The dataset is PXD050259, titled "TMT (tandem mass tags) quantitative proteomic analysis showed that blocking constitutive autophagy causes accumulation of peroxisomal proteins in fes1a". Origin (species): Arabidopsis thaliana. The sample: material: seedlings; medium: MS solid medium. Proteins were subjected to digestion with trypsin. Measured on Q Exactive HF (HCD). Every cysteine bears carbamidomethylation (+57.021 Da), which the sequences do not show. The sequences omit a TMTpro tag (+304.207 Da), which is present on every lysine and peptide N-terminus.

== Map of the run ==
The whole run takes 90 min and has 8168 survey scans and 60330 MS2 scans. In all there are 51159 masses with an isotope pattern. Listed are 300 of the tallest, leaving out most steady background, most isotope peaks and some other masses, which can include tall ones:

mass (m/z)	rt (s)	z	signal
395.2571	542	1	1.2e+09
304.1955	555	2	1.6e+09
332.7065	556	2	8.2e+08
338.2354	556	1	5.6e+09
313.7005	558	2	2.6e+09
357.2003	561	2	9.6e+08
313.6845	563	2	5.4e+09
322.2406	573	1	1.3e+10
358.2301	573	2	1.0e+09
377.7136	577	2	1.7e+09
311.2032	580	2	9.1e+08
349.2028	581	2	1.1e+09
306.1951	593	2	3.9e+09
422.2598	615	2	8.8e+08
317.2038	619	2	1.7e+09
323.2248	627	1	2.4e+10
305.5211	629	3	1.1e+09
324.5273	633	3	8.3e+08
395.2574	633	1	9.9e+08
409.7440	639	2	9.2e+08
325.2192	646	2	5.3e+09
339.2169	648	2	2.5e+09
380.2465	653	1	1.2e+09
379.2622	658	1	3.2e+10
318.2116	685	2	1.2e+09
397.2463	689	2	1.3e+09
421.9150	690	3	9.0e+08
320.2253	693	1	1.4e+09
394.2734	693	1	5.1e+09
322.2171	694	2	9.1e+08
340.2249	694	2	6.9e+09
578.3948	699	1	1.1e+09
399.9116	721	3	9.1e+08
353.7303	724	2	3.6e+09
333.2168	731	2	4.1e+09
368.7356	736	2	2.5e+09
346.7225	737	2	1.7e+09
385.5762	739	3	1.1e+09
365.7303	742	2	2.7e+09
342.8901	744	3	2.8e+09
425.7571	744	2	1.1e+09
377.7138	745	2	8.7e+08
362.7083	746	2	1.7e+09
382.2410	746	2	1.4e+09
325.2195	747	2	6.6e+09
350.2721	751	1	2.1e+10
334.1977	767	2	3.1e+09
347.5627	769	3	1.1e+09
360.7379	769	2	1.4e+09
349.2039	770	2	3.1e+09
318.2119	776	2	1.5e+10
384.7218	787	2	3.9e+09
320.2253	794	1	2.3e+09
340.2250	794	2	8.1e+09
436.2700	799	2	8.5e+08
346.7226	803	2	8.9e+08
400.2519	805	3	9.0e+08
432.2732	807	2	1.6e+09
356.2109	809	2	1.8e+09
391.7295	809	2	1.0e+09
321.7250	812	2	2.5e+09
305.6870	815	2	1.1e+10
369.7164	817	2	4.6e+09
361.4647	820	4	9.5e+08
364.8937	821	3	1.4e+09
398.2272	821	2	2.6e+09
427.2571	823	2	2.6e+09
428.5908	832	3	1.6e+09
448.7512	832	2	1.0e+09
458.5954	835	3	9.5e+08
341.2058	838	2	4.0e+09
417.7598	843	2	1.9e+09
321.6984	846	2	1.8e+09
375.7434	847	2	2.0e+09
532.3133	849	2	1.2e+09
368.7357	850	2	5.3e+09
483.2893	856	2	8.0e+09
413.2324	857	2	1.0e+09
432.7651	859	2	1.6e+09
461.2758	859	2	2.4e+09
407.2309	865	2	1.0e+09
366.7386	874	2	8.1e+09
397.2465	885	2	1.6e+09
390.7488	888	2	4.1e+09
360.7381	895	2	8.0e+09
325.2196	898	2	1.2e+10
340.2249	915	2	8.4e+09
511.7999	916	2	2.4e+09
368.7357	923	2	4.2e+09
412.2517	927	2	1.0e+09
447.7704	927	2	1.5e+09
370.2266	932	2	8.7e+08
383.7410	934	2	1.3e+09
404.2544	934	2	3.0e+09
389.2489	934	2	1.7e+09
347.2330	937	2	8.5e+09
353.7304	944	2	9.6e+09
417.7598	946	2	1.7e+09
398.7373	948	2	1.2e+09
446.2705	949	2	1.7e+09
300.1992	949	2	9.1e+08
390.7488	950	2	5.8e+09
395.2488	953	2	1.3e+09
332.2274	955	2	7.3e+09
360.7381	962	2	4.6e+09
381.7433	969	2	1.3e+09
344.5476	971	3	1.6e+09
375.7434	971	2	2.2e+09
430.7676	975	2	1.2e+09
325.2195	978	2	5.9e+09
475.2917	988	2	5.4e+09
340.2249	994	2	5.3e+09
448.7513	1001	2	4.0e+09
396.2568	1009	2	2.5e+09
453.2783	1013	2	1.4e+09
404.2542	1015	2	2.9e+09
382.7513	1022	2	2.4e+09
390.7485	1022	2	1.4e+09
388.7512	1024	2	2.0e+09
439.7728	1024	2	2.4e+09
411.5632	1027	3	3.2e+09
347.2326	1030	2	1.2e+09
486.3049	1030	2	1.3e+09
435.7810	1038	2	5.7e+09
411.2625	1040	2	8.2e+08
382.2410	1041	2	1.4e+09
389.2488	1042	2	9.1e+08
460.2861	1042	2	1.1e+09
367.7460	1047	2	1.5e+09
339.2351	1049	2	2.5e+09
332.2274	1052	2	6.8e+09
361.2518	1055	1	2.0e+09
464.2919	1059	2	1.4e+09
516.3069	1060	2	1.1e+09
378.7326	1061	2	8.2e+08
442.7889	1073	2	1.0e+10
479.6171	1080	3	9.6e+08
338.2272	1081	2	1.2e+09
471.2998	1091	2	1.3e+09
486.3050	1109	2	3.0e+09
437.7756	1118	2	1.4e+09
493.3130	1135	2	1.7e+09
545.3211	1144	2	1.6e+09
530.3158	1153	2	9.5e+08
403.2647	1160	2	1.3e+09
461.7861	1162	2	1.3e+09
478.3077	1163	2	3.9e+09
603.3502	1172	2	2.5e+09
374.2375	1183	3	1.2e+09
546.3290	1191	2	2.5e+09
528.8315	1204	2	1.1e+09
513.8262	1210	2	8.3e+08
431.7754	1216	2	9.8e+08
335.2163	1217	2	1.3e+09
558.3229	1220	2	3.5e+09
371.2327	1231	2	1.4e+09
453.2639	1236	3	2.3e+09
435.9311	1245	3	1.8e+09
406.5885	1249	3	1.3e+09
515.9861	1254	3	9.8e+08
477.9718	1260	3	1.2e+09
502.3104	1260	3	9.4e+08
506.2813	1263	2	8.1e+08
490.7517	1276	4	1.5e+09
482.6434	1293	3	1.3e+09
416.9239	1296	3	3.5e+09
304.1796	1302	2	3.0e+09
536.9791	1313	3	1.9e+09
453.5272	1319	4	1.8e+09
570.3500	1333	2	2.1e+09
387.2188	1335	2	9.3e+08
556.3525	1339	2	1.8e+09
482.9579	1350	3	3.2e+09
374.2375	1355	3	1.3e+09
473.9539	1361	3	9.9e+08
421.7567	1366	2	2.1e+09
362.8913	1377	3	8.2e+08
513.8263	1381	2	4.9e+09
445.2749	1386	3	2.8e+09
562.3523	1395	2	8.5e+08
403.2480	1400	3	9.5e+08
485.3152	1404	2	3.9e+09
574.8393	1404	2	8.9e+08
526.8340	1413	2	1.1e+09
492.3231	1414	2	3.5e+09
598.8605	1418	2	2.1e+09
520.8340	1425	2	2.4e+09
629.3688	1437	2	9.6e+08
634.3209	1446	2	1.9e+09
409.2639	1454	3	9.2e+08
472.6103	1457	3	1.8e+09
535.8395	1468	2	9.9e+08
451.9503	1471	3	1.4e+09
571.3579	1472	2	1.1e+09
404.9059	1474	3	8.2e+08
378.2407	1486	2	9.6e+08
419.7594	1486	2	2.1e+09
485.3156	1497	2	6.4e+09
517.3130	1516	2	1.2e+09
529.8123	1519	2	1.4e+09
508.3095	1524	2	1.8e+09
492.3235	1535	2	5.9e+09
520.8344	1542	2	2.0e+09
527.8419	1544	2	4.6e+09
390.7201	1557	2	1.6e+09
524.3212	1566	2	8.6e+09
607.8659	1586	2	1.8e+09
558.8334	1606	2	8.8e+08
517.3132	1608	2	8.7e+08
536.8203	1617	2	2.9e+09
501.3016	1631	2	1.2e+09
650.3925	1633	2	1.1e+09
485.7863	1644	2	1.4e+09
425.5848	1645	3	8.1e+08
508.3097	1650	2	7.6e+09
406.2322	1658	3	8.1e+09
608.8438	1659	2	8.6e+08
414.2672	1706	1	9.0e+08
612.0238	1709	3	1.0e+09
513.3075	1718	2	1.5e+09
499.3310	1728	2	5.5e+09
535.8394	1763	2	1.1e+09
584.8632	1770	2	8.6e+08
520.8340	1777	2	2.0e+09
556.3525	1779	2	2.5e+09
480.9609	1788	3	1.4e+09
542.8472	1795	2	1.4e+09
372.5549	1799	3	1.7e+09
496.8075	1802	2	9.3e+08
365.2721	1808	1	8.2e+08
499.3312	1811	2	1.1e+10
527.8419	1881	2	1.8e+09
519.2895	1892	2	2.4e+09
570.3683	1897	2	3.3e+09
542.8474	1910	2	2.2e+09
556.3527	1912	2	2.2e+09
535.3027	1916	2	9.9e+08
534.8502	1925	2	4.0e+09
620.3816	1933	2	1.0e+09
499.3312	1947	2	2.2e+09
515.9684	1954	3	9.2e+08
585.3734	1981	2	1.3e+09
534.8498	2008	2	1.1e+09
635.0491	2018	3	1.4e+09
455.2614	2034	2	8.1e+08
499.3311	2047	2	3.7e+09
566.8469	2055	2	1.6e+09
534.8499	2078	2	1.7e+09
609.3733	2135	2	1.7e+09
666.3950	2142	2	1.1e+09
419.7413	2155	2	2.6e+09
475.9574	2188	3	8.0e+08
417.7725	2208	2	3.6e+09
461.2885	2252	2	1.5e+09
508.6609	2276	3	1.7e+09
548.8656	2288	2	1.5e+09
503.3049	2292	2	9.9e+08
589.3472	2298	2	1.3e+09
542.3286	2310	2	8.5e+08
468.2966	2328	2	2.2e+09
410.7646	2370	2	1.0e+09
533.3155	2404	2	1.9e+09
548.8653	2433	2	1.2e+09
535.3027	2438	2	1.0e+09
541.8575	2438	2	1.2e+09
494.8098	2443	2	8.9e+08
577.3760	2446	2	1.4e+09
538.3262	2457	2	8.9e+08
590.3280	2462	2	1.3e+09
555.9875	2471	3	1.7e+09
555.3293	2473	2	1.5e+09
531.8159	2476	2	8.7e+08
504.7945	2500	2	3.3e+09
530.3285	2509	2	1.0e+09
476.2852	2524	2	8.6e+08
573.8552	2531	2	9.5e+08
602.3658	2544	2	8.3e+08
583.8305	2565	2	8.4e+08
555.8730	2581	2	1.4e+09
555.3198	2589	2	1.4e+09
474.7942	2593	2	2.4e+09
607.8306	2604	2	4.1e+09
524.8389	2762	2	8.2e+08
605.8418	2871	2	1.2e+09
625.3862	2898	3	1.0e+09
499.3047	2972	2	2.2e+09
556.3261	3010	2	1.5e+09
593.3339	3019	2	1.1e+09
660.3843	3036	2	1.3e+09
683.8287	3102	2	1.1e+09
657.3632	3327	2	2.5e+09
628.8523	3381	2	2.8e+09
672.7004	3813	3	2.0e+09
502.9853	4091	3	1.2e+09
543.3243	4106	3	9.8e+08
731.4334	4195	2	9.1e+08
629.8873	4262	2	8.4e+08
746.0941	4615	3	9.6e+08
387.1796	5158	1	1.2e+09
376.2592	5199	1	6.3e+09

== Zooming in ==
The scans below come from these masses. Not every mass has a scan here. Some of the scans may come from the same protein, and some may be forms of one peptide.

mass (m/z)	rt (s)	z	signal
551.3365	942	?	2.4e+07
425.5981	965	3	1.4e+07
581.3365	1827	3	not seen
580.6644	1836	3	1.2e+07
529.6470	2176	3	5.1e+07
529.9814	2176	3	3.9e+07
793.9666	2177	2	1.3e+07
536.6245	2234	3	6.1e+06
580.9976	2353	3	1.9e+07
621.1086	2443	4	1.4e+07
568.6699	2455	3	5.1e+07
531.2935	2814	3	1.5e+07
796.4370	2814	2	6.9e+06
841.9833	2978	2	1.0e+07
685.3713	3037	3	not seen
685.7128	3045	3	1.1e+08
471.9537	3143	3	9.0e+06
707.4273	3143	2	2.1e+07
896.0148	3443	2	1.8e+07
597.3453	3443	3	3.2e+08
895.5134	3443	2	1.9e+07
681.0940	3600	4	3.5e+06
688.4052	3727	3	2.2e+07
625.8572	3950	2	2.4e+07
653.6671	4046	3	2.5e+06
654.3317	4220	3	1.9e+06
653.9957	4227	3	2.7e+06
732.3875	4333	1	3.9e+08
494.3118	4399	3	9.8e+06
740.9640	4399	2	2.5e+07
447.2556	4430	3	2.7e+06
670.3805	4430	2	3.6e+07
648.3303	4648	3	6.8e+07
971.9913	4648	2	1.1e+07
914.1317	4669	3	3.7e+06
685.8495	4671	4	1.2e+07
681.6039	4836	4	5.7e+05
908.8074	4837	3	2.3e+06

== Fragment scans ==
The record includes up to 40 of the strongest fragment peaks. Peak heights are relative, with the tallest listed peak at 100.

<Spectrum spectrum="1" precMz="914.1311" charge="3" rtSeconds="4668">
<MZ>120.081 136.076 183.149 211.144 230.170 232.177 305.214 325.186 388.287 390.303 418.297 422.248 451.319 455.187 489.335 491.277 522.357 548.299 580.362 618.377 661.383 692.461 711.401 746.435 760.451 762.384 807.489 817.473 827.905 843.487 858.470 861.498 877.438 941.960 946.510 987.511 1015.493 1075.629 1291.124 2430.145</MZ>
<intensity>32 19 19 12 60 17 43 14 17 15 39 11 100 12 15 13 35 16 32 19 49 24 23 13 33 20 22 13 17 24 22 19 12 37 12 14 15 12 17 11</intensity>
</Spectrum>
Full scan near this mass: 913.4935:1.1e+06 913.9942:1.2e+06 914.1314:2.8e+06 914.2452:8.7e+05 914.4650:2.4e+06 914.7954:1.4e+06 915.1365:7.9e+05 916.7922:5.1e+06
Best candidate: LAEQAERYEEMVEFMEK
Confidence: near certain, 99%
Other candidates: none
Fragment ions:
mz,ion
120.081,immonium F
136.076,immonium Y
305.214,tag ion
390.303,a1
418.297,b1
451.319,y1
489.335,b2
580.362,y2
618.377,b3
711.401,y3
746.435,b4
762.384,b10^2
817.473,b5
827.905,b11^2
858.470,y4
877.438,b12^2
941.960,b13^2
946.510,b6
987.511,y5
1015.493,b14^2

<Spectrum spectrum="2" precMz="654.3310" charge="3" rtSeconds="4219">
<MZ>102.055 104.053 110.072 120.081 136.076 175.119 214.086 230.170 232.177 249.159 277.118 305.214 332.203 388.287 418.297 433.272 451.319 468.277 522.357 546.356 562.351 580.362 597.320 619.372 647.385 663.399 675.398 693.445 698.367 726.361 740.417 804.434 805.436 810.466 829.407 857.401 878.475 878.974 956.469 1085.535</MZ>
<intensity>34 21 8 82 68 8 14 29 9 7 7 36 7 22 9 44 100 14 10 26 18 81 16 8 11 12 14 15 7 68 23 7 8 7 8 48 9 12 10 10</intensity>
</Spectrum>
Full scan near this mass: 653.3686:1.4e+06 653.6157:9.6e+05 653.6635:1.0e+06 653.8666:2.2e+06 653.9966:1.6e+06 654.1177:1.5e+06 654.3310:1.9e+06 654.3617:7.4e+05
Best candidate: YEEMVEFM(ox)EK picked at isotope +2
Confidence: near certain, 99%
Other candidates: none
Fragment ions:
mz,ion
102.055,immonium E
104.053,immonium M
120.081,immonium F
136.076,immonium Y
277.118,int EF
305.214,tag ion
451.319,y1
468.277,b1
562.351,y2-18
580.362,y2
597.320,b2
663.399,y3-64
698.367,a3
726.361,b3
810.466,y4-64
829.407,a4
857.401,b4
956.469,b5

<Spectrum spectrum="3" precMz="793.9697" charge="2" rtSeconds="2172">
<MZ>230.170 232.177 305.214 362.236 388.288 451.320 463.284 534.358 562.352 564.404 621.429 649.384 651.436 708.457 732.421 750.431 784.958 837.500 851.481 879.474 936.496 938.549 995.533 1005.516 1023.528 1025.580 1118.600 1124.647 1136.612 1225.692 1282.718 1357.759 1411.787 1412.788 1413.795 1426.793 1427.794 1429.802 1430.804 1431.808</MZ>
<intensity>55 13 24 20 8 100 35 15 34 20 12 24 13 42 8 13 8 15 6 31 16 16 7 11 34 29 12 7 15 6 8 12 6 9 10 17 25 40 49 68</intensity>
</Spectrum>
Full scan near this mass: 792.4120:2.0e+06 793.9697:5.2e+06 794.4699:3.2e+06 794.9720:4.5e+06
Best candidate: GTVSTEGSIK
Confidence: near certain, 99%
Other candidates: none
Fragment ions:
mz,ion
305.214,tag ion
362.236,b1
451.320,y1
463.284,b2
534.358,a3
562.352,b3
564.404,y2
649.384,b4
651.436,y3
708.457,y4
732.421,b5-18
750.431,b5
784.958,precursor-18^2
837.500,y5
851.481,a6
879.474,b6
936.496,b7
938.549,y6
995.533,a8
1005.516,b8-18
1023.528,b8
1025.580,y7
1118.600,b9-18
1124.647,y8
1136.612,b9
1225.692,y9

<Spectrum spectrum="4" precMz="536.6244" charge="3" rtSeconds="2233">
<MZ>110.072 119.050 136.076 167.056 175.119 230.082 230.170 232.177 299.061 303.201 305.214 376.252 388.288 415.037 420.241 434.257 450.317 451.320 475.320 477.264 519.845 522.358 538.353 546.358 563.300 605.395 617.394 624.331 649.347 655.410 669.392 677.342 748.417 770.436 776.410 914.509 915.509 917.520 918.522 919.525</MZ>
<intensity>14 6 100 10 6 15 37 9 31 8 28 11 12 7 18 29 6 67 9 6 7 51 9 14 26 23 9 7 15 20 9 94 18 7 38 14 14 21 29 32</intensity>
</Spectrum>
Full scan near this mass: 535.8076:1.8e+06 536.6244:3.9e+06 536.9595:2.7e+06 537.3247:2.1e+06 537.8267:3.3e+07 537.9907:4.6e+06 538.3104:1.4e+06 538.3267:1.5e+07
Best candidate: EENVYM(ox)AK
Confidence: near certain, 99%
Other candidates: none
Fragment ions:
mz,ion
136.076,immonium Y
305.214,tag ion
434.257,b1
451.320,y1
522.358,y2
563.300,b2
605.395,y3-64
649.347,a3
669.392,y3
677.342,b3
748.417,a4
776.410,b4

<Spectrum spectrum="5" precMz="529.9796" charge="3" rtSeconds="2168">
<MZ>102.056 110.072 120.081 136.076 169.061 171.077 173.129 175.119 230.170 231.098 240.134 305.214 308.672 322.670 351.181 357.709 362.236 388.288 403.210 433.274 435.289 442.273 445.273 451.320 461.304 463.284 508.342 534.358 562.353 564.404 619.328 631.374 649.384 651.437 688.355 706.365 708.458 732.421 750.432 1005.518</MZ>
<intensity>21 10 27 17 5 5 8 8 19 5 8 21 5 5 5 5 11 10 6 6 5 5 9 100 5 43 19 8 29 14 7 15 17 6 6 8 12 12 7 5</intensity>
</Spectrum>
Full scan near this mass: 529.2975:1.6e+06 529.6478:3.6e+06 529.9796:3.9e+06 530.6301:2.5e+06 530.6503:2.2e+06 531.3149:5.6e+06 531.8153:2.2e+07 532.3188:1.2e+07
Best candidate: GTVSTEGSIK picked at isotope +1
Confidence: near certain, 99%
Other candidates: none
Fragment ions:
mz,ion
102.056,immonium E
231.098,int TE
305.214,tag ion
362.236,b1
435.289,a2
445.273,b2-18
451.320,y1
463.284,b2
534.358,a3
562.353,b3
564.404,y2
631.374,b4-18
649.384,b4
651.437,y3
708.458,y4
732.421,b5-18
750.432,b5
1005.518,b8-18

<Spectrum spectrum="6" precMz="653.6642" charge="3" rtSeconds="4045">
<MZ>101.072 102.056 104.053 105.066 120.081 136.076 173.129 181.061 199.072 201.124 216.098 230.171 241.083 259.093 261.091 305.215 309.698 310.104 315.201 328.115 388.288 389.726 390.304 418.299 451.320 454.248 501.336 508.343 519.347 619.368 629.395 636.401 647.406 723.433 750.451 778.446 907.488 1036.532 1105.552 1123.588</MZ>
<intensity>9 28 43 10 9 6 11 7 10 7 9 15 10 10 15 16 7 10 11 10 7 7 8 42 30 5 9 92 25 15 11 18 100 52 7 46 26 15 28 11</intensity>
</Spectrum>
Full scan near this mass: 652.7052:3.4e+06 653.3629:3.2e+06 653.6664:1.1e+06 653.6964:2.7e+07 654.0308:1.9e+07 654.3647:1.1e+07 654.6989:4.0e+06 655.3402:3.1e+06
Best candidate: YEEMVEFM(ox)EK
Confidence: long shot, 30%
Other candidates: YEEM(ox)VEFMEK (long shot, 20%)
Fragment ions for the first candidate:
mz,ion
102.056,immonium E
104.053,immonium M
120.081,immonium F
136.076,immonium Y
305.215,tag ion
451.320,y1
Probable second peptide in the scan: ITQMEESISQGK/3 at m/z 653.70, with y2 508.343, b2 519.347, y3 636.401, b3 647.406, y4 723.433, b4 778.446, b5 907.488, b6 1036.532

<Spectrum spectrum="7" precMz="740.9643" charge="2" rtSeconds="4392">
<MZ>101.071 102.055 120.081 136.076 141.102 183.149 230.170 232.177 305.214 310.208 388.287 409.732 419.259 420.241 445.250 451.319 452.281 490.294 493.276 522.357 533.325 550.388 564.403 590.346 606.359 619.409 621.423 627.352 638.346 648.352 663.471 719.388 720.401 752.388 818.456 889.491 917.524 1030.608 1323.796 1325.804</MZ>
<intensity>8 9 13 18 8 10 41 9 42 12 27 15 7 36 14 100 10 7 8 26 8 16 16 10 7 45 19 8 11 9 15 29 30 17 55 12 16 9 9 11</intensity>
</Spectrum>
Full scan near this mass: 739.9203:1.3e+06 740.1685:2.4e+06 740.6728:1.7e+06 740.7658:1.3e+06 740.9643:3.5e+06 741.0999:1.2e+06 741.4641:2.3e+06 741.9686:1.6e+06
Best candidate: DLGLDVIK
Confidence: near certain, 99%
Other candidates: none
Fragment ions:
mz,ion
305.214,tag ion
420.241,b1
451.319,y1
533.325,b2
564.403,y2
590.346,b3
663.471,y3
818.456,b5
917.524,b6
1030.608,b7
Probable second peptide in the scan: DVEAVAAGGGVQAAVAVK/3 at m/z 740.77, with y2 550.388, y3 621.423, b3 648.352, b4 719.388, b6 889.491

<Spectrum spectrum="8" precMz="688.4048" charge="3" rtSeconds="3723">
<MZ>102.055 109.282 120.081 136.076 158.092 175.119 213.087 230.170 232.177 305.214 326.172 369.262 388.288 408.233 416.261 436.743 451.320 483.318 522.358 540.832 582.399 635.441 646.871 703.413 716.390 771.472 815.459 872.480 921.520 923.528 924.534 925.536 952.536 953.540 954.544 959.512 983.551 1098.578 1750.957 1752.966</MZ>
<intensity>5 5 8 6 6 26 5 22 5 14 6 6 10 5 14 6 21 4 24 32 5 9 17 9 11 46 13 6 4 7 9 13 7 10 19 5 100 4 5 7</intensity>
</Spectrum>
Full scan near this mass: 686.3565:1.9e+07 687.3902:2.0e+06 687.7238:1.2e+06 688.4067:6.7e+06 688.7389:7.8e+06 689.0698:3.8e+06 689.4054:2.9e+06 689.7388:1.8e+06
Best candidate: KVEDPDLLEQIR
Confidence: near certain, 99%
Other candidates: none
Fragment ions:
mz,ion
102.055,immonium E
158.092,y1-17
175.119,y1
213.087,int DP
305.214,tag ion
326.172,int PDL
369.262,b1^2
416.261,y3
483.318,b3^2
540.832,b4^2
646.871,b6^2
703.413,b7^2
771.472,y6
983.551,y8
1098.578,y9

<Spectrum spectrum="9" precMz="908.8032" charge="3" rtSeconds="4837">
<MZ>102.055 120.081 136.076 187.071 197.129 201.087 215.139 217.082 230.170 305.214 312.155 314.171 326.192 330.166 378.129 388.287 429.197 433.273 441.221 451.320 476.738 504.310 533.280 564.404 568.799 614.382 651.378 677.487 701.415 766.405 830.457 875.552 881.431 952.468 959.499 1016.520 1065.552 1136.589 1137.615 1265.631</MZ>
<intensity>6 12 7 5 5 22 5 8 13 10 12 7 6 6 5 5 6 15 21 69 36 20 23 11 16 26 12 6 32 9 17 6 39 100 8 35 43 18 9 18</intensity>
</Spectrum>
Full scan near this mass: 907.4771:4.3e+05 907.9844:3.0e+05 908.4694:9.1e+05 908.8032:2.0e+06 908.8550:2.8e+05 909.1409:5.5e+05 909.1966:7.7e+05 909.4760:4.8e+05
Best candidate: QAFDDAIAELDTLGEESYK picked at isotope +1
Confidence: near certain, 99%
Other candidates: none
Fragment ions:
mz,ion
102.055,immonium E
120.081,immonium F
136.076,immonium Y
187.071,int DA
197.129,int TL-18
201.087,int AE
215.139,int TL
217.082,int DT
305.214,tag ion
312.155,int LDT-18
314.171,int IAE
330.166,int LDT
378.129,int FDD
429.197,int AELD
433.273,b1
451.320,y1
504.310,b2
614.382,y2
651.378,b3
701.415,y3
766.405,b4
830.457,y4
881.431,b5
952.468,b6
959.499,y5
1016.520,y6
1065.552,b7
1136.589,b8
1265.631,b9

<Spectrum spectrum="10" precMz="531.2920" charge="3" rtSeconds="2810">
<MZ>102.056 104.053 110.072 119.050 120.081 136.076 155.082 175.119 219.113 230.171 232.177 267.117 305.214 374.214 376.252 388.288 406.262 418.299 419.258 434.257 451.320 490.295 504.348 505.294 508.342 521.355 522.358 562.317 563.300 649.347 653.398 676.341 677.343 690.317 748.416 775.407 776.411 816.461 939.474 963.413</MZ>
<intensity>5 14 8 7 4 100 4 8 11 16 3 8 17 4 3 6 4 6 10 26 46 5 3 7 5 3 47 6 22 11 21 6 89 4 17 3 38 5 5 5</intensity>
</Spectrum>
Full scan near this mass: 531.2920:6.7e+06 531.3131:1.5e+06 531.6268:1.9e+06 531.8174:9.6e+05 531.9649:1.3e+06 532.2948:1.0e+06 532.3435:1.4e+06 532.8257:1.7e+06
Relative to scan 4, the neutral mass is about 16.00 Da lighter. Shared peaks include scan 4's b1, b2, b3, b4, y1 and y2. Shifted by that mass: that scan's y3 to 653.398.
Best candidate: EENVYMAK
Confidence: near certain, 99%
Other candidates: none
Fragment ions:
mz,ion
102.056,immonium E
104.053,immonium M
136.076,immonium Y
305.214,tag ion
406.262,a1
434.257,b1
451.320,y1
504.348,y2-18
522.358,y2
563.300,b2
649.347,a3
653.398,y3
677.343,b3
748.416,a4
776.411,b4
816.461,y4
939.474,b5

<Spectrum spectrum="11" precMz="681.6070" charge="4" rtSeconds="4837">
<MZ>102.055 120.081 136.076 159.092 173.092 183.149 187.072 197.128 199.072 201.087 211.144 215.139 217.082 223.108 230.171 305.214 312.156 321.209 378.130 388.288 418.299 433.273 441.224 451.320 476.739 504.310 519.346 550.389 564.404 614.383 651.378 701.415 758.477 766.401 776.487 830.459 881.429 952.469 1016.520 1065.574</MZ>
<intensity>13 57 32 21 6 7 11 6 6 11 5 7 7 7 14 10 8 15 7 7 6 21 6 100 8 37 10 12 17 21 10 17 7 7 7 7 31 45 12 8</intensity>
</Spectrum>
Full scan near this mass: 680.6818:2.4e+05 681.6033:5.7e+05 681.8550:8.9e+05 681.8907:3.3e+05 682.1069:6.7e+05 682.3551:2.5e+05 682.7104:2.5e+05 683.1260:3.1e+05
Best candidate: QAFDDAIAELDTLGEESYK
Confidence: near certain, 99%
Other candidates: none
Fragment ions:
mz,ion
102.055,immonium E
120.081,immonium F
136.076,immonium Y
173.092,int AE-28
187.072,int DA
197.128,int TL-18
199.072,int DT-18
201.087,int AE
215.139,int TL
217.082,int DT
305.214,tag ion
378.130,int FDD
433.273,b1
451.320,y1
504.310,b2
614.383,y2
651.378,b3
701.415,y3
766.401,b4
830.459,y4
881.429,b5
952.469,b6
1016.520,y6

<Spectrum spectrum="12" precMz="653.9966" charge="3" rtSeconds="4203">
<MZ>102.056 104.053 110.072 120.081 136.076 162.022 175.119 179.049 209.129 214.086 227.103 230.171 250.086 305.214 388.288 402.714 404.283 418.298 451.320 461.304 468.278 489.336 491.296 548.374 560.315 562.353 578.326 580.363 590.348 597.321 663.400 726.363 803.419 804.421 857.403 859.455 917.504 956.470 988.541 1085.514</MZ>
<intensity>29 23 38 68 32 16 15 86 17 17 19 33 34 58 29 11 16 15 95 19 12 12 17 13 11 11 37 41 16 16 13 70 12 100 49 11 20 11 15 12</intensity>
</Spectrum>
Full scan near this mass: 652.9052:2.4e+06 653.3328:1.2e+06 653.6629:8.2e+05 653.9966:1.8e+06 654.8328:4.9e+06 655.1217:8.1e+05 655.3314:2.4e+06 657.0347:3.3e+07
Best candidate: YEEMVEFM(ox)EK picked at isotope +1
Confidence: near certain, 99%
Other candidates: none
Fragment ions:
mz,ion
102.056,immonium E
104.053,immonium M
120.081,immonium F
136.076,immonium Y
305.214,tag ion
451.320,y1
468.278,b1
562.353,y2-18
580.363,y2
597.321,b2
663.400,y3-64
726.363,b3
857.403,b4
956.470,b5
1085.514,b6

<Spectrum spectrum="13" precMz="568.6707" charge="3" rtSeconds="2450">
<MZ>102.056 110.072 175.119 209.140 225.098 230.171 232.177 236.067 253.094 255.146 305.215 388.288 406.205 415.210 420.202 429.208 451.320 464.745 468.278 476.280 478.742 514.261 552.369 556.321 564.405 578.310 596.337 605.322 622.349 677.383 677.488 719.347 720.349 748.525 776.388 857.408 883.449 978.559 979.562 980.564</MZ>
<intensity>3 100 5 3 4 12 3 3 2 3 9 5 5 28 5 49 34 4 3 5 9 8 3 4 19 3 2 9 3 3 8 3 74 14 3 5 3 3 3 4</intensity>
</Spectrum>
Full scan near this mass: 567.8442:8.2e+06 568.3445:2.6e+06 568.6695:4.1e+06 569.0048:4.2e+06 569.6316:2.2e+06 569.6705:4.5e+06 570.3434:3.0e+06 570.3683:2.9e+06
Best candidate: GNEDHVAIIK
Confidence: near certain, 99%
Other candidates: none
Fragment ions:
mz,ion
102.056,immonium E
110.072,immonium H
225.098,int DH-28
253.094,int DH
305.215,tag ion
420.202,b5-18^2
429.208,b5^2
451.320,y1
476.280,b2
478.742,b6^2
514.261,b7^2
564.405,y2
605.322,b3
677.488,y3
720.349,b4
748.525,y4
857.408,b5

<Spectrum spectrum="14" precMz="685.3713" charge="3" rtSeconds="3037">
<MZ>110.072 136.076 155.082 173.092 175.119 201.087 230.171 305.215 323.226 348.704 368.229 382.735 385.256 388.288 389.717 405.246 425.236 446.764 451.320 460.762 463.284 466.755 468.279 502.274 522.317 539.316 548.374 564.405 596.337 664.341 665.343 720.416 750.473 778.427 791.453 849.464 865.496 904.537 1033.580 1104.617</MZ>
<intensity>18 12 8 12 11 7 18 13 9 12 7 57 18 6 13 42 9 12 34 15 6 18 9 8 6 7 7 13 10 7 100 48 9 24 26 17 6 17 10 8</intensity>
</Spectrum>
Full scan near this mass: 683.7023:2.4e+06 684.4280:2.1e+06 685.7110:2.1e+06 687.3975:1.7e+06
Best candidate: SASDIATAELAPTHPIR
Confidence: very likely, 90%
Other candidates: none
Fragment ions:
mz,ion
110.072,immonium H
155.082,int AT-18
173.092,int AT
175.119,y1
201.087,int AE
305.215,tag ion
368.229,y3-17
385.256,y3
463.284,b2
502.274,y14^3
522.317,y4
665.343,b4
720.416,y6
778.427,b5
791.453,y7
849.464,b6
904.537,y8
1033.580,y9
1104.617,y10

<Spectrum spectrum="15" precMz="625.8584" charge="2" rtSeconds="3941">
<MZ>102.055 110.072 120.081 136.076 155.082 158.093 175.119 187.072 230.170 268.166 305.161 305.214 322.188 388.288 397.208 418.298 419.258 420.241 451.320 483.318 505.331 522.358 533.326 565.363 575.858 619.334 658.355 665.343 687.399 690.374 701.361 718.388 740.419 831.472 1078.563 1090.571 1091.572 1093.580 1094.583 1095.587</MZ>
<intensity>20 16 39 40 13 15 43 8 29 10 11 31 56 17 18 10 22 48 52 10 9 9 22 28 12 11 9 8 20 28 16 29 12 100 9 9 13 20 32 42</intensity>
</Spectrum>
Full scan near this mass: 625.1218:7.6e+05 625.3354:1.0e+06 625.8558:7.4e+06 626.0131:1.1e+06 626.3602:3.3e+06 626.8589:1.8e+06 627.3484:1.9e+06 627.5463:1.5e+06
Best candidate: DIPGIEFR
Confidence: near certain, 99%
Other candidates: none
Fragment ions:
mz,ion
102.055,immonium E
120.081,immonium F
155.082,int PG
158.093,y1-17
175.119,y1
268.166,int IPG
305.161,y2-17
305.214,tag ion
322.188,y2
397.208,int PGIE
420.241,b1
505.331,a2
533.326,b2
687.399,b4
701.361,y6-17
718.388,y6
831.472,y7

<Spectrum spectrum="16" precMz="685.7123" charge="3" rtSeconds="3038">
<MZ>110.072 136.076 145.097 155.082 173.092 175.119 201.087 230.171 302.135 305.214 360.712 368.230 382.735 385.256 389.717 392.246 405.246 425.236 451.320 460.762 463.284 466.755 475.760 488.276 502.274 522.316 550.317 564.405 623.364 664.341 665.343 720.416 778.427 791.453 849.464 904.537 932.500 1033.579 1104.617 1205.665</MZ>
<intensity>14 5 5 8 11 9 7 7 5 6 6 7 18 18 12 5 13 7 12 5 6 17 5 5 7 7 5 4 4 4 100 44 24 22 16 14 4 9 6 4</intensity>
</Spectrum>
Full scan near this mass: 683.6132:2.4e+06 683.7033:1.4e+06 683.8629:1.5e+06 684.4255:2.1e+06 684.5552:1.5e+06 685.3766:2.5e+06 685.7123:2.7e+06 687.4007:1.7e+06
Best candidate: SASDIATAELAPTHPIR picked at isotope +1
Confidence: near certain, 99%
Other candidates: none
Fragment ions:
mz,ion
110.072,immonium H
145.097,int AT-28
155.082,int AT-18
173.092,int AT
175.119,y1
201.087,int AE
302.135,int TAE
305.214,tag ion
360.712,y6^2
368.230,y3-17
385.256,y3
392.246,b1
463.284,b2
502.274,y14^3
522.316,y4
550.317,b3
623.364,y5
665.343,b4
720.416,y6
778.427,b5
791.453,y7
849.464,b6
904.537,y8
932.500,b7-18
1033.579,y9
1104.617,y10
1205.665,y11

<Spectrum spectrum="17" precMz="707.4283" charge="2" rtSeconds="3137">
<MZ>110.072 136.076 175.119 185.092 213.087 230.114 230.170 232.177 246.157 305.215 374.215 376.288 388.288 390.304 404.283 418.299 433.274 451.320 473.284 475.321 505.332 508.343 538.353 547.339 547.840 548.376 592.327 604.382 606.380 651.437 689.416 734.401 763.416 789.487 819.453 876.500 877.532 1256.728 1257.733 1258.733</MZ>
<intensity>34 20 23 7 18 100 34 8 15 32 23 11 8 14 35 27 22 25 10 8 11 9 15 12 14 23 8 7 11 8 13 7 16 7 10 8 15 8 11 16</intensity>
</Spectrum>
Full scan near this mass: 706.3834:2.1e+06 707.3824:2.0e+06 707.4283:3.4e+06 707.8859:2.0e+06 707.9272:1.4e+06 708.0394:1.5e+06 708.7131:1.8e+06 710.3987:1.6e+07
Best candidate: IESELSK
Confidence: toss-up, 55%
Other candidates: LESELSK (long shot, 20%); LESEISK (long shot, 20%)
Fragment ions for the first candidate:
mz,ion
305.215,tag ion
390.304,a1
418.299,b1
451.320,y1
538.353,y2
547.339,b2
606.380,a3
651.437,y3
763.416,b4
876.500,b5

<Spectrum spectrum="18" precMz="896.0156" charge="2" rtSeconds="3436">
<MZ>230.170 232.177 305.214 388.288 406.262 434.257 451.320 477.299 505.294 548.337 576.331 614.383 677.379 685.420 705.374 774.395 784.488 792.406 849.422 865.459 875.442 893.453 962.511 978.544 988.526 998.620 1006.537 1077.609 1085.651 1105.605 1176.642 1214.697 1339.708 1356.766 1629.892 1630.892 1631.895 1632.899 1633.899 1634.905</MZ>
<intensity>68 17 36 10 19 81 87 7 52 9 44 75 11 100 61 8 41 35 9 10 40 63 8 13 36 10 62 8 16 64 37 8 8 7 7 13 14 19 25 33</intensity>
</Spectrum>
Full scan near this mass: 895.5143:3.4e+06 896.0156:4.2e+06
Best candidate: EAAESTLVAYK picked at isotope +1
Confidence: near certain, 99%
Other candidates: none
Fragment ions:
mz,ion
305.214,tag ion
406.262,a1
434.257,b1
451.320,y1
477.299,a2
505.294,b2
548.337,a3
576.331,b3
614.383,y2
677.379,a4
685.420,y3
705.374,b4
774.395,b5-18
784.488,y4
792.406,b5
865.459,a6
875.442,b6-18
893.453,b6
978.544,a7
988.526,b7-18
998.620,y6
1006.537,b7
1077.609,a8
1085.651,y7
1105.605,b8
1176.642,b9
1214.697,y8
1339.708,b10
1356.766,y10

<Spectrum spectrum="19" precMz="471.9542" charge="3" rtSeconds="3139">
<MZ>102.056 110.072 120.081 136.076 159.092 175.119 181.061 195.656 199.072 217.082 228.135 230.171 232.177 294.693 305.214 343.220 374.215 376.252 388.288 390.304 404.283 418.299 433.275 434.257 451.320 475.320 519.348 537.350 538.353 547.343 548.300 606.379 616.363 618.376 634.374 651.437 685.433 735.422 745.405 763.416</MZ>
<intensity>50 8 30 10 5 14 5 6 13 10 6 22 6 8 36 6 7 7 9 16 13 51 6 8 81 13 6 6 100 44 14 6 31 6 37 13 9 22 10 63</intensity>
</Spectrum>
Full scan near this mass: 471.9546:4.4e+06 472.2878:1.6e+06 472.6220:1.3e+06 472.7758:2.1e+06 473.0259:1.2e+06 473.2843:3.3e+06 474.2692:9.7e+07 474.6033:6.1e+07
Best candidate: IESELSK
Confidence: toss-up, 60%
Other candidates: LESELSK (long shot, 20%); LESEISK (long shot, 20%)
Fragment ions for the first candidate:
mz,ion
102.056,immonium E
199.072,int ES-18
217.082,int ES
305.214,tag ion
390.304,a1
418.299,b1
434.257,y5^2
451.320,y1
519.348,a2
538.353,y2
547.343,b2
606.379,a3
616.363,b3-18
634.374,b3
651.437,y3
735.422,a4
745.405,b4-18
763.416,b4

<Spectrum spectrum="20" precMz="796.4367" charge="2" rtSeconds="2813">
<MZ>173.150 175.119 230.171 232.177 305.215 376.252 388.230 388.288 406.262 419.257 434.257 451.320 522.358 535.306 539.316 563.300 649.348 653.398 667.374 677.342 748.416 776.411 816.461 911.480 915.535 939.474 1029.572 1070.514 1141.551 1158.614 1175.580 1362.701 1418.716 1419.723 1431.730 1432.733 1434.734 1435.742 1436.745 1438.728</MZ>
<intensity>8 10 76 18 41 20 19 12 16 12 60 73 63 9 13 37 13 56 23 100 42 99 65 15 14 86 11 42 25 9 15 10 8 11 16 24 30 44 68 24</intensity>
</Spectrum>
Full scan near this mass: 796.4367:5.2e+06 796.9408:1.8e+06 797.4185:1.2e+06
Same neutral mass as scan 10, in a different charge state and at about the same time. Shared peaks include that scan's b2, b3, b4, b5, y1, y2, y3 and y4.
Best candidate: EENVYMAK
Confidence: near certain, 99%
Other candidates: none
Fragment ions:
mz,ion
305.215,tag ion
406.262,a1
434.257,b1
451.320,y1
522.358,y2
535.306,a2
563.300,b2
649.348,a3
653.398,y3
677.342,b3
748.416,a4
776.411,b4
816.461,y4
911.480,a5
915.535,y5
939.474,b5
1029.572,y6
1070.514,b6
1141.551,b7
1158.614,y7

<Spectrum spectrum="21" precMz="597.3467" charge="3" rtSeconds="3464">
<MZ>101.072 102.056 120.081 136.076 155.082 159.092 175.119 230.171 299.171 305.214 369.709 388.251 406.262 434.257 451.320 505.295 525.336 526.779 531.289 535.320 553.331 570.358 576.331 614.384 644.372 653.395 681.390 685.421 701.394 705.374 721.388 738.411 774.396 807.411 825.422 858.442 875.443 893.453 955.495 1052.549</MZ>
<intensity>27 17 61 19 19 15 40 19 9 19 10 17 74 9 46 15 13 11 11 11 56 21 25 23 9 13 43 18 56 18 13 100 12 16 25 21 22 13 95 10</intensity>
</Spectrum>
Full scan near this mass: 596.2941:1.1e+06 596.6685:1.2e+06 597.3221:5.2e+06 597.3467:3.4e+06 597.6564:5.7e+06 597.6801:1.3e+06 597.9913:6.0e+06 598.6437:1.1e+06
Best candidate: EAAESTLVAYK
Confidence: near certain, 99%
Other candidates: none
Fragment ions:
mz,ion
102.056,immonium E
136.076,immonium Y
305.214,tag ion
406.262,a1
434.257,b1
451.320,y1
505.295,b2
576.331,b3
614.384,y2
685.421,y3
705.374,b4
774.396,b5-18
875.443,b6-18
893.453,b6

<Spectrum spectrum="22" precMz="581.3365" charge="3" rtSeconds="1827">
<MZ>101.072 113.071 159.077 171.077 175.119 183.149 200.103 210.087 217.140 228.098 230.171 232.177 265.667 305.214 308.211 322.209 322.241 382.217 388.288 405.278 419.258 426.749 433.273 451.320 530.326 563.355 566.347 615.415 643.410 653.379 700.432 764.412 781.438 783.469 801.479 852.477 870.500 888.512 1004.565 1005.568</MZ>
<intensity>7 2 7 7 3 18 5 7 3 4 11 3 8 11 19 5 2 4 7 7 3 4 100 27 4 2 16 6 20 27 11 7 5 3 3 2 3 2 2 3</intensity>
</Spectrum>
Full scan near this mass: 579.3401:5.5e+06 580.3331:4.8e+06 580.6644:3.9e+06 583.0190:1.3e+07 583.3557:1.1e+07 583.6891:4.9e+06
Best candidate: QPIGTSAQSDK picked at isotope +2
Confidence: near certain, 99%
Other candidates: none
Fragment ions:
mz,ion
101.072,immonium Q
159.077,int GT
200.103,int AQ
305.214,tag ion
382.217,y4-18^2
405.278,a1
433.273,b1
451.320,y1
530.326,b2
566.347,y2
615.415,a3
643.410,b3
653.379,y3
700.432,b4
764.412,y4-17
781.438,y4
783.469,b5-18
801.479,b5
852.477,y5
870.500,b6-18
888.512,b6

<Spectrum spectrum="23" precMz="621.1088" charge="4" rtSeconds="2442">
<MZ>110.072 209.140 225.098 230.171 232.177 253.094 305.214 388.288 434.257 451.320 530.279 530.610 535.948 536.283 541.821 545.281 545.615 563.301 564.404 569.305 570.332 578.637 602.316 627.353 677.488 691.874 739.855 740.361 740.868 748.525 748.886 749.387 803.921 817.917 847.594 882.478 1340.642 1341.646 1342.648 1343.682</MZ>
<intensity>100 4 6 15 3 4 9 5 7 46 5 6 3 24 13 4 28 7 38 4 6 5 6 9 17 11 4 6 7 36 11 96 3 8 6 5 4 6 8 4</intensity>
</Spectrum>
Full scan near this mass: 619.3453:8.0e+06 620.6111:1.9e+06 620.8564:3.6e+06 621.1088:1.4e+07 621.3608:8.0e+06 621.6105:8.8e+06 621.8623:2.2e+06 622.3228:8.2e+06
Against scan 13, this peptide measures about 777.42 Da heavier. The peaks in common include that scan's y1, y2, y3 and y4. Shifted by that mass, divided by the ion's charge: scan 13's b5^2 to 817.917 (b9^2 here).
Best candidate: EESKGNEDHVAIIK
Confidence: near certain, 99%
Other candidates: none
Fragment ions:
mz,ion
110.072,immonium H
225.098,int DH-28
253.094,int DH
305.214,tag ion
434.257,b1
451.320,y1
541.821,b4^2
545.615,b9^3
563.301,b2
564.404,y2
570.332,b5^2
578.637,b10^3
602.316,b11^3
627.353,b6^2
677.488,y3
691.874,b7^2
740.868,b8-17^2
748.525,y4
749.387,b8^2
817.917,b9^2
847.594,y5

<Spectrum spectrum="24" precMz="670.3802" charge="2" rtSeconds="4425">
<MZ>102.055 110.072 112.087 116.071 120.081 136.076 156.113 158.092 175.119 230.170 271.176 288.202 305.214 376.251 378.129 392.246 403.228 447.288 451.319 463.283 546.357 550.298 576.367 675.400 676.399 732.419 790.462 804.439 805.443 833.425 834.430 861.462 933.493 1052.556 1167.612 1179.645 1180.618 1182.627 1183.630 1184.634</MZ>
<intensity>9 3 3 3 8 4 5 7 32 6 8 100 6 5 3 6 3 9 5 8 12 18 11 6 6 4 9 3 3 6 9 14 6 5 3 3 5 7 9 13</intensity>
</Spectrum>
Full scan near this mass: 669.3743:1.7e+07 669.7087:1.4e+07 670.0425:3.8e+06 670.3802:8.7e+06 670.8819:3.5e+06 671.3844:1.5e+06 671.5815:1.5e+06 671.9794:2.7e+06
Best candidate: SALVDFDLR
Confidence: near certain, 99%
Other candidates: none
Fragment ions:
mz,ion
112.087,immonium R-17
120.081,immonium F
158.092,y1-17
175.119,y1
271.176,y2-17
288.202,y2
305.214,tag ion
378.129,int DFD
392.246,b1
403.228,y3
463.283,b2
550.298,y4
576.367,b3
790.462,b5
1052.556,b7

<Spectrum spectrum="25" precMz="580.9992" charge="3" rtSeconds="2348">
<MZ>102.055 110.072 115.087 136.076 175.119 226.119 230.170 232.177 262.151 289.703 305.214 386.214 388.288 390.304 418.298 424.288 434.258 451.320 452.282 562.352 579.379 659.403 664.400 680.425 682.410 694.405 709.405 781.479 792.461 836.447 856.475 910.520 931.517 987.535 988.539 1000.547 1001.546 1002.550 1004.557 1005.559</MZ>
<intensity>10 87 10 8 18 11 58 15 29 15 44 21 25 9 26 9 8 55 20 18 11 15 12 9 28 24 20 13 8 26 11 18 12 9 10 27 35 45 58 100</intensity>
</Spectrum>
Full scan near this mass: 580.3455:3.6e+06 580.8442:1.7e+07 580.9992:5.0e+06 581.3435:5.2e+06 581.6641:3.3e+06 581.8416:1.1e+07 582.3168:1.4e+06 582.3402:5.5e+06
Best candidate: IYTVEHNEK
Confidence: near certain, 99%
Other candidates: none
Fragment ions:
mz,ion
102.055,immonium E
110.072,immonium H
136.076,immonium Y
305.214,tag ion
390.304,a1
418.298,b1
451.320,y1
562.352,y2-18
664.400,b3-18
682.410,b3
694.405,y3
781.479,b4
910.520,b5

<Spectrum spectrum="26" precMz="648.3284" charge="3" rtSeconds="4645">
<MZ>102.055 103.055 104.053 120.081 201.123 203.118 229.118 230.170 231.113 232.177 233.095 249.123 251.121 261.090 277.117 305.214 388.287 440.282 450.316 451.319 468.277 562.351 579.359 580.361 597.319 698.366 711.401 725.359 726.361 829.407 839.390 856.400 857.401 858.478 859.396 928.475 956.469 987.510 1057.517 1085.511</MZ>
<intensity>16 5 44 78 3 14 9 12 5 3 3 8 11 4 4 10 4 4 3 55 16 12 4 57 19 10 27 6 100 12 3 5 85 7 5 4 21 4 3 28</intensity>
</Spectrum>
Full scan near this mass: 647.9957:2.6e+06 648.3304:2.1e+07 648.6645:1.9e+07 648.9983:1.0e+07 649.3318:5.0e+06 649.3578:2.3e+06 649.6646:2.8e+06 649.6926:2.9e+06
Compared with scan 1, this peptide measures about 797.41 Da lighter. Shared peaks include that scan's y1, y2, y3 and y5.
Best candidate: YEEMVEFMEK
Confidence: near certain, 99%
Other candidates: none
Fragment ions:
mz,ion
102.055,immonium E
104.053,immonium M
120.081,immonium F
201.123,int VE-28
229.118,int VE
233.095,int EM-28
249.123,int EF-28
261.090,int EM
277.117,int EF
305.214,tag ion
440.282,a1
451.319,y1
468.277,b1
562.351,y2-18
580.361,y2
597.319,b2
698.366,a3
711.401,y3
726.361,b3
829.407,a4
839.390,b4-18
857.401,b4
928.475,a5
956.469,b5
987.510,y5
1057.517,a6
1085.511,b6

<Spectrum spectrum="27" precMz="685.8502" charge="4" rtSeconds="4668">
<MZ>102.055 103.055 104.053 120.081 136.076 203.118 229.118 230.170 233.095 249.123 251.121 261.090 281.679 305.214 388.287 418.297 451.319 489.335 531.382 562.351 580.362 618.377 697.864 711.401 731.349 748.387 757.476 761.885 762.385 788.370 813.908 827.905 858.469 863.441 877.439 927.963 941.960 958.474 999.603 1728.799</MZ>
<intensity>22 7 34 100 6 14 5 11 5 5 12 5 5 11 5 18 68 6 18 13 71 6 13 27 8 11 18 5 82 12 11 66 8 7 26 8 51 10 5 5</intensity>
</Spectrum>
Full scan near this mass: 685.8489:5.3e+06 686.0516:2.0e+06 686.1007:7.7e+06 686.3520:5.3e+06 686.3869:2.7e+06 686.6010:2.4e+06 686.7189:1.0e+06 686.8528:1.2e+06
The same neutral mass as scan 1, at another charge and at about the same time. Shared peaks include that scan's b10^2, b11^2, b12^2, b13^2, y1, y2, y3 and y4.
Best candidate: LAEQAERYEEMVEFMEK
Confidence: near certain, 99%
Other candidates: none
Fragment ions:
mz,ion
102.055,immonium E
104.053,immonium M
120.081,immonium F
136.076,immonium Y
229.118,int VE
233.095,int EM-28
261.090,int EM
281.679,y2-18^2
305.214,tag ion
418.297,b1
451.319,y1
489.335,b2
562.351,y2-18
580.362,y2
618.377,b3
697.864,b9^2
711.401,y3
762.385,b10^2
827.905,b11^2
858.469,y4
877.439,b12^2
941.960,b13^2
Probable second peptide in the scan: IIPEIEVGLGPCGELR/3 at m/z 686.05, with b2 531.382, y6 731.349, b4 757.476, y7 788.370, y9 958.474, b6 999.603

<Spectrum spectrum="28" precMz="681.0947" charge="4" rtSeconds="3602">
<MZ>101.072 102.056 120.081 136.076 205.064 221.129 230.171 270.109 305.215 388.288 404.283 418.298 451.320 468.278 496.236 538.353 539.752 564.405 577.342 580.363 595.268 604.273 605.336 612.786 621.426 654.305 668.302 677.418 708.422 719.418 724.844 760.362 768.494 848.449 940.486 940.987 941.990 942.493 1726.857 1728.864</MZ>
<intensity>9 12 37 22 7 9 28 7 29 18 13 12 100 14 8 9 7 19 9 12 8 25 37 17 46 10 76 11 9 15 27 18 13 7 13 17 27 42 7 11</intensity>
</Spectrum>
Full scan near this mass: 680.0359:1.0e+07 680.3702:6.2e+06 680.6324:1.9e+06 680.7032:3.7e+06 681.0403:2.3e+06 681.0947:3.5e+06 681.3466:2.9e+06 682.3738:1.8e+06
Best candidate: YHPECSEQLAM(ox)GETFGIK
Confidence: near certain, 99%
Other candidates: none
Fragment ions:
mz,ion
101.072,immonium Q
102.056,immonium E
120.081,immonium F
136.076,immonium Y
205.064,int M(ox)G
305.215,tag ion
451.320,y1
468.278,b1
496.236,b5^2
539.752,b6^2
564.405,y2
577.342,a2
595.268,b7-18^2
604.273,b7^2
605.336,b2
621.426,y3
668.302,b8^2
724.844,b9^2
760.362,b10^2
768.494,y4

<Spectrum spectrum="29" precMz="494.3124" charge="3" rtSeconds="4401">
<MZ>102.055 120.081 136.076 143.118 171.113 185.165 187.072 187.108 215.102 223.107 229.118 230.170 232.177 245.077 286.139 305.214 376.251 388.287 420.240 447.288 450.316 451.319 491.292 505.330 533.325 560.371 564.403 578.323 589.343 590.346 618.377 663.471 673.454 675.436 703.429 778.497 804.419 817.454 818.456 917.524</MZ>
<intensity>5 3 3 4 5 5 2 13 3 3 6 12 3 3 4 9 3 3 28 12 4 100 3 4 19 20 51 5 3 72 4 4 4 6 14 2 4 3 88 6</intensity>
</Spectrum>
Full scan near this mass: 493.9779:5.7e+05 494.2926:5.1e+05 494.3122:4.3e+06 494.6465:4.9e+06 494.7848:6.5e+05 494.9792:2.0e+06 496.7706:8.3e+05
The same neutral mass as scan 7, at another charge and at about the same time. The peaks in common include that scan's b1, b2, b3, b5, b6, y1, y2 and y3.
Best candidate: DLGLDVIK
Confidence: near certain, 99%
Other candidates: none
Fragment ions:
mz,ion
143.118,int LG-28
171.113,int LG
187.108,int DV-28
215.102,int DV
229.118,int LD
286.139,int GLD
305.214,tag ion
420.240,b1
451.319,y1
505.330,a2
533.325,b2
564.403,y2
590.346,b3
663.471,y3
675.436,a4
703.429,b4
778.497,y4
818.456,b5
917.524,b6

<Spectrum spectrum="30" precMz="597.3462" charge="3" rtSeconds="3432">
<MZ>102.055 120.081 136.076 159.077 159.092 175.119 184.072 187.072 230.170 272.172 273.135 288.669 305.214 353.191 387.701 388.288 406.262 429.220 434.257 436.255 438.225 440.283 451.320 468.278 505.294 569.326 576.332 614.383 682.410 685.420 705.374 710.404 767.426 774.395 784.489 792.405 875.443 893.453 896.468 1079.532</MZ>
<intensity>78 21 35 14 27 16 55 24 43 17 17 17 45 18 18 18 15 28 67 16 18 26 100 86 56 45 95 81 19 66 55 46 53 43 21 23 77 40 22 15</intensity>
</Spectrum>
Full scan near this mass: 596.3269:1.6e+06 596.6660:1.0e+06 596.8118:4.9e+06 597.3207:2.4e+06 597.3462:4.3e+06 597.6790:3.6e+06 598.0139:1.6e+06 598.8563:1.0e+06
Same precursor as scan 21. The peaks in common include that scan's b1, b2, b3, b4, b6, y1, y2 and y3.
Best candidate: EAAESTLVAYK
Confidence: near certain, 99%
Other candidates: none
Fragment ions:
mz,ion
102.055,immonium E
136.076,immonium Y
305.214,tag ion
406.262,a1
434.257,b1
451.320,y1
505.294,b2
576.332,b3
614.383,y2
685.420,y3
705.374,b4
774.395,b5-18
784.489,y4
792.405,b5
875.443,b6-18
893.453,b6

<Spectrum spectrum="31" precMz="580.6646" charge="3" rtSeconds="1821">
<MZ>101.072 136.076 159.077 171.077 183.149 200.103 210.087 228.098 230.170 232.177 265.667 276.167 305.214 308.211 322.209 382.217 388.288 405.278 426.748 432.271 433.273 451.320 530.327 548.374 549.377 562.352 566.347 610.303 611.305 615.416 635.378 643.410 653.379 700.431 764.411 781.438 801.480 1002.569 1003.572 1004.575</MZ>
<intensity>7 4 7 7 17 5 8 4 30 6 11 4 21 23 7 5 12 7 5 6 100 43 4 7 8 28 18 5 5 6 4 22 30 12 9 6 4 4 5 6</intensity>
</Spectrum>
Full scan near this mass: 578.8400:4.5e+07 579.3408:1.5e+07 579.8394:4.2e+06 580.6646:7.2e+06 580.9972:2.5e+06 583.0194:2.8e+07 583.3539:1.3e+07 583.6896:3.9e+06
Best candidate: QPIGTSAQSDK
Confidence: near certain, 99%
Other candidates: none
Fragment ions:
mz,ion
101.072,immonium Q
159.077,int GT
200.103,int AQ
305.214,tag ion
382.217,y4-18^2
405.278,a1
433.273,b1
451.320,y1
530.327,b2
566.347,y2
615.416,a3
643.410,b3
653.379,y3
700.431,b4
764.411,y4-17
781.438,y4
801.480,b5

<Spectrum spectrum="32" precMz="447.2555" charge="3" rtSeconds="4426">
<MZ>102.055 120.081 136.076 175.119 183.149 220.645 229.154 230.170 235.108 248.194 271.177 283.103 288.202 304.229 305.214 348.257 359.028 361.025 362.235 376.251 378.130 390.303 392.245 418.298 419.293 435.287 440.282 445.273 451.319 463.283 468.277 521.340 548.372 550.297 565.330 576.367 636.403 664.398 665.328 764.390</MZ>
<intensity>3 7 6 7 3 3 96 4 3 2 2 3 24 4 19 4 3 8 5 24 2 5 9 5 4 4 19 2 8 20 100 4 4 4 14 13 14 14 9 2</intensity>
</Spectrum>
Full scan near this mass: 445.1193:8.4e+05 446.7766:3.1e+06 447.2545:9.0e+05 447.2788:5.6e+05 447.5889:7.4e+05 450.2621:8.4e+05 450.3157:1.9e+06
Same neutral mass as scan 24, at another charge and at about the same time. The peaks in common include scan 24's b1, b2, b3, y1, y2 and y4.
Best candidate: SALVDFDLR
Confidence: near certain, 99%
Other candidates: none
Fragment ions:
mz,ion
120.081,immonium F
175.119,y1
271.177,y2-17
288.202,y2
305.214,tag ion
378.130,int DFD
392.245,b1
435.287,a2
445.273,b2-18
463.283,b2
548.372,a3
550.297,y4
576.367,b3
665.328,y5
764.390,y6

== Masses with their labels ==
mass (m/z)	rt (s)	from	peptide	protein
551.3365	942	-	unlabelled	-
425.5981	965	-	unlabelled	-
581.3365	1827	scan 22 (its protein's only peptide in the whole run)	QPIGTSAQSDK picked at isotope +2	PIP1-1 (or a close relative) (rests on one peptide)
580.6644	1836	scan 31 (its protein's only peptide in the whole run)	QPIGTSAQSDK	PIP1-1 (or a close relative) (rests on one peptide)
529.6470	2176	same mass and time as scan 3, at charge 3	GTVSTEGSIK	ACR12
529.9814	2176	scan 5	GTVSTEGSIK picked at isotope +1	ACR12
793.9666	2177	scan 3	GTVSTEGSIK	ACR12
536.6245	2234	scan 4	EENVYM(ox)AK	GRF3
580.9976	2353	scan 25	IYTVEHNEK	BGAL9
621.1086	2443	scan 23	EESKGNEDHVAIIK	GRF3
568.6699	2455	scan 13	GNEDHVAIIK	GRF3
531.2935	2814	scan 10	EENVYMAK	GRF3
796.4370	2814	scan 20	EENVYMAK	GRF3
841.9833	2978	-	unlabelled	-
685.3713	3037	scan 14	SASDIATAELAPTHPIR	GRF3
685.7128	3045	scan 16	SASDIATAELAPTHPIR picked at isotope +1	GRF3
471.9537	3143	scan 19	IESELSK (I or L uncertain)	GRF3 (or a close relative)
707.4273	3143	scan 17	IESELSK (I or L uncertain)	GRF3 (or a close relative)
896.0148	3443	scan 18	EAAESTLVAYK picked at isotope +1	GRF3 (or a close relative)
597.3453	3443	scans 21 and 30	EAAESTLVAYK	GRF3 (or a close relative)
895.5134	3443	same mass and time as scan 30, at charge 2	EAAESTLVAYK	GRF3 (or a close relative)
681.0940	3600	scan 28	YHPECSEQLAM(ox)GETFGIK	ACR12
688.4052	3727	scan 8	KVEDPDLLEQIR	ACR12
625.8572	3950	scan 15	DIPGIEFR	BGAL9
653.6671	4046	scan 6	YEEMVEFM(ox)EK (only a guess)	GRF3 (or a close relative), if the peptide is right
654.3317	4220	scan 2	YEEMVEFM(ox)EK picked at isotope +2	GRF3 (or a close relative)
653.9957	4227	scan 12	YEEMVEFM(ox)EK picked at isotope +1	GRF3 (or a close relative)
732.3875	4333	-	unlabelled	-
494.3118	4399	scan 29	DLGLDVIK	ACR12
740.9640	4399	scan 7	DLGLDVIK	ACR12
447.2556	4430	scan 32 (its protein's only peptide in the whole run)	SALVDFDLR	PER34 (rests on one peptide)
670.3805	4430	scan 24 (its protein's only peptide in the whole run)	SALVDFDLR	PER34 (rests on one peptide)
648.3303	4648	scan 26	YEEMVEFMEK	GRF3 (or a close relative)
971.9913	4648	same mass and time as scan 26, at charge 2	YEEMVEFMEK	GRF3 (or a close relative)
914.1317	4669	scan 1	LAEQAERYEEMVEFMEK	GRF3 (or a close relative)
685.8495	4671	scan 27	LAEQAERYEEMVEFMEK	GRF3 (or a close relative)
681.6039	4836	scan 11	QAFDDAIAELDTLGEESYK	GRF3
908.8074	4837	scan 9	QAFDDAIAELDTLGEESYK picked at isotope +1	GRF3

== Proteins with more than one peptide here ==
- Scans 1, 2, 4, 9, 10, 11, 12, 13, 14, 16, 17, 18, 19, 20, 21, 23, 26, 27 and 30: 9 peptides of 14-3-3-like protein GF14 psi (GRF3, P42644). These scans cover residues 5-29, 72-85, 91-97, 145-172 and 199-217 of its 255 residues. 4 of the peptides could also come from a close relative. Scan 6 may belong here too.
- Scans 3, 5, 7, 8, 28 and 29: 4 peptides of ACT domain-containing protein ACR12 (ACR12, Q9LZ23). These scans cover residues 130-147, 161-172 and 182-199 of its 301 residues.
- Scans 15 and 25: 2 peptides of Beta-galactosidase 9 (BGAL9, Q9SCV3). These scans cover residues 145-152 and 628-636 of its 887 residues.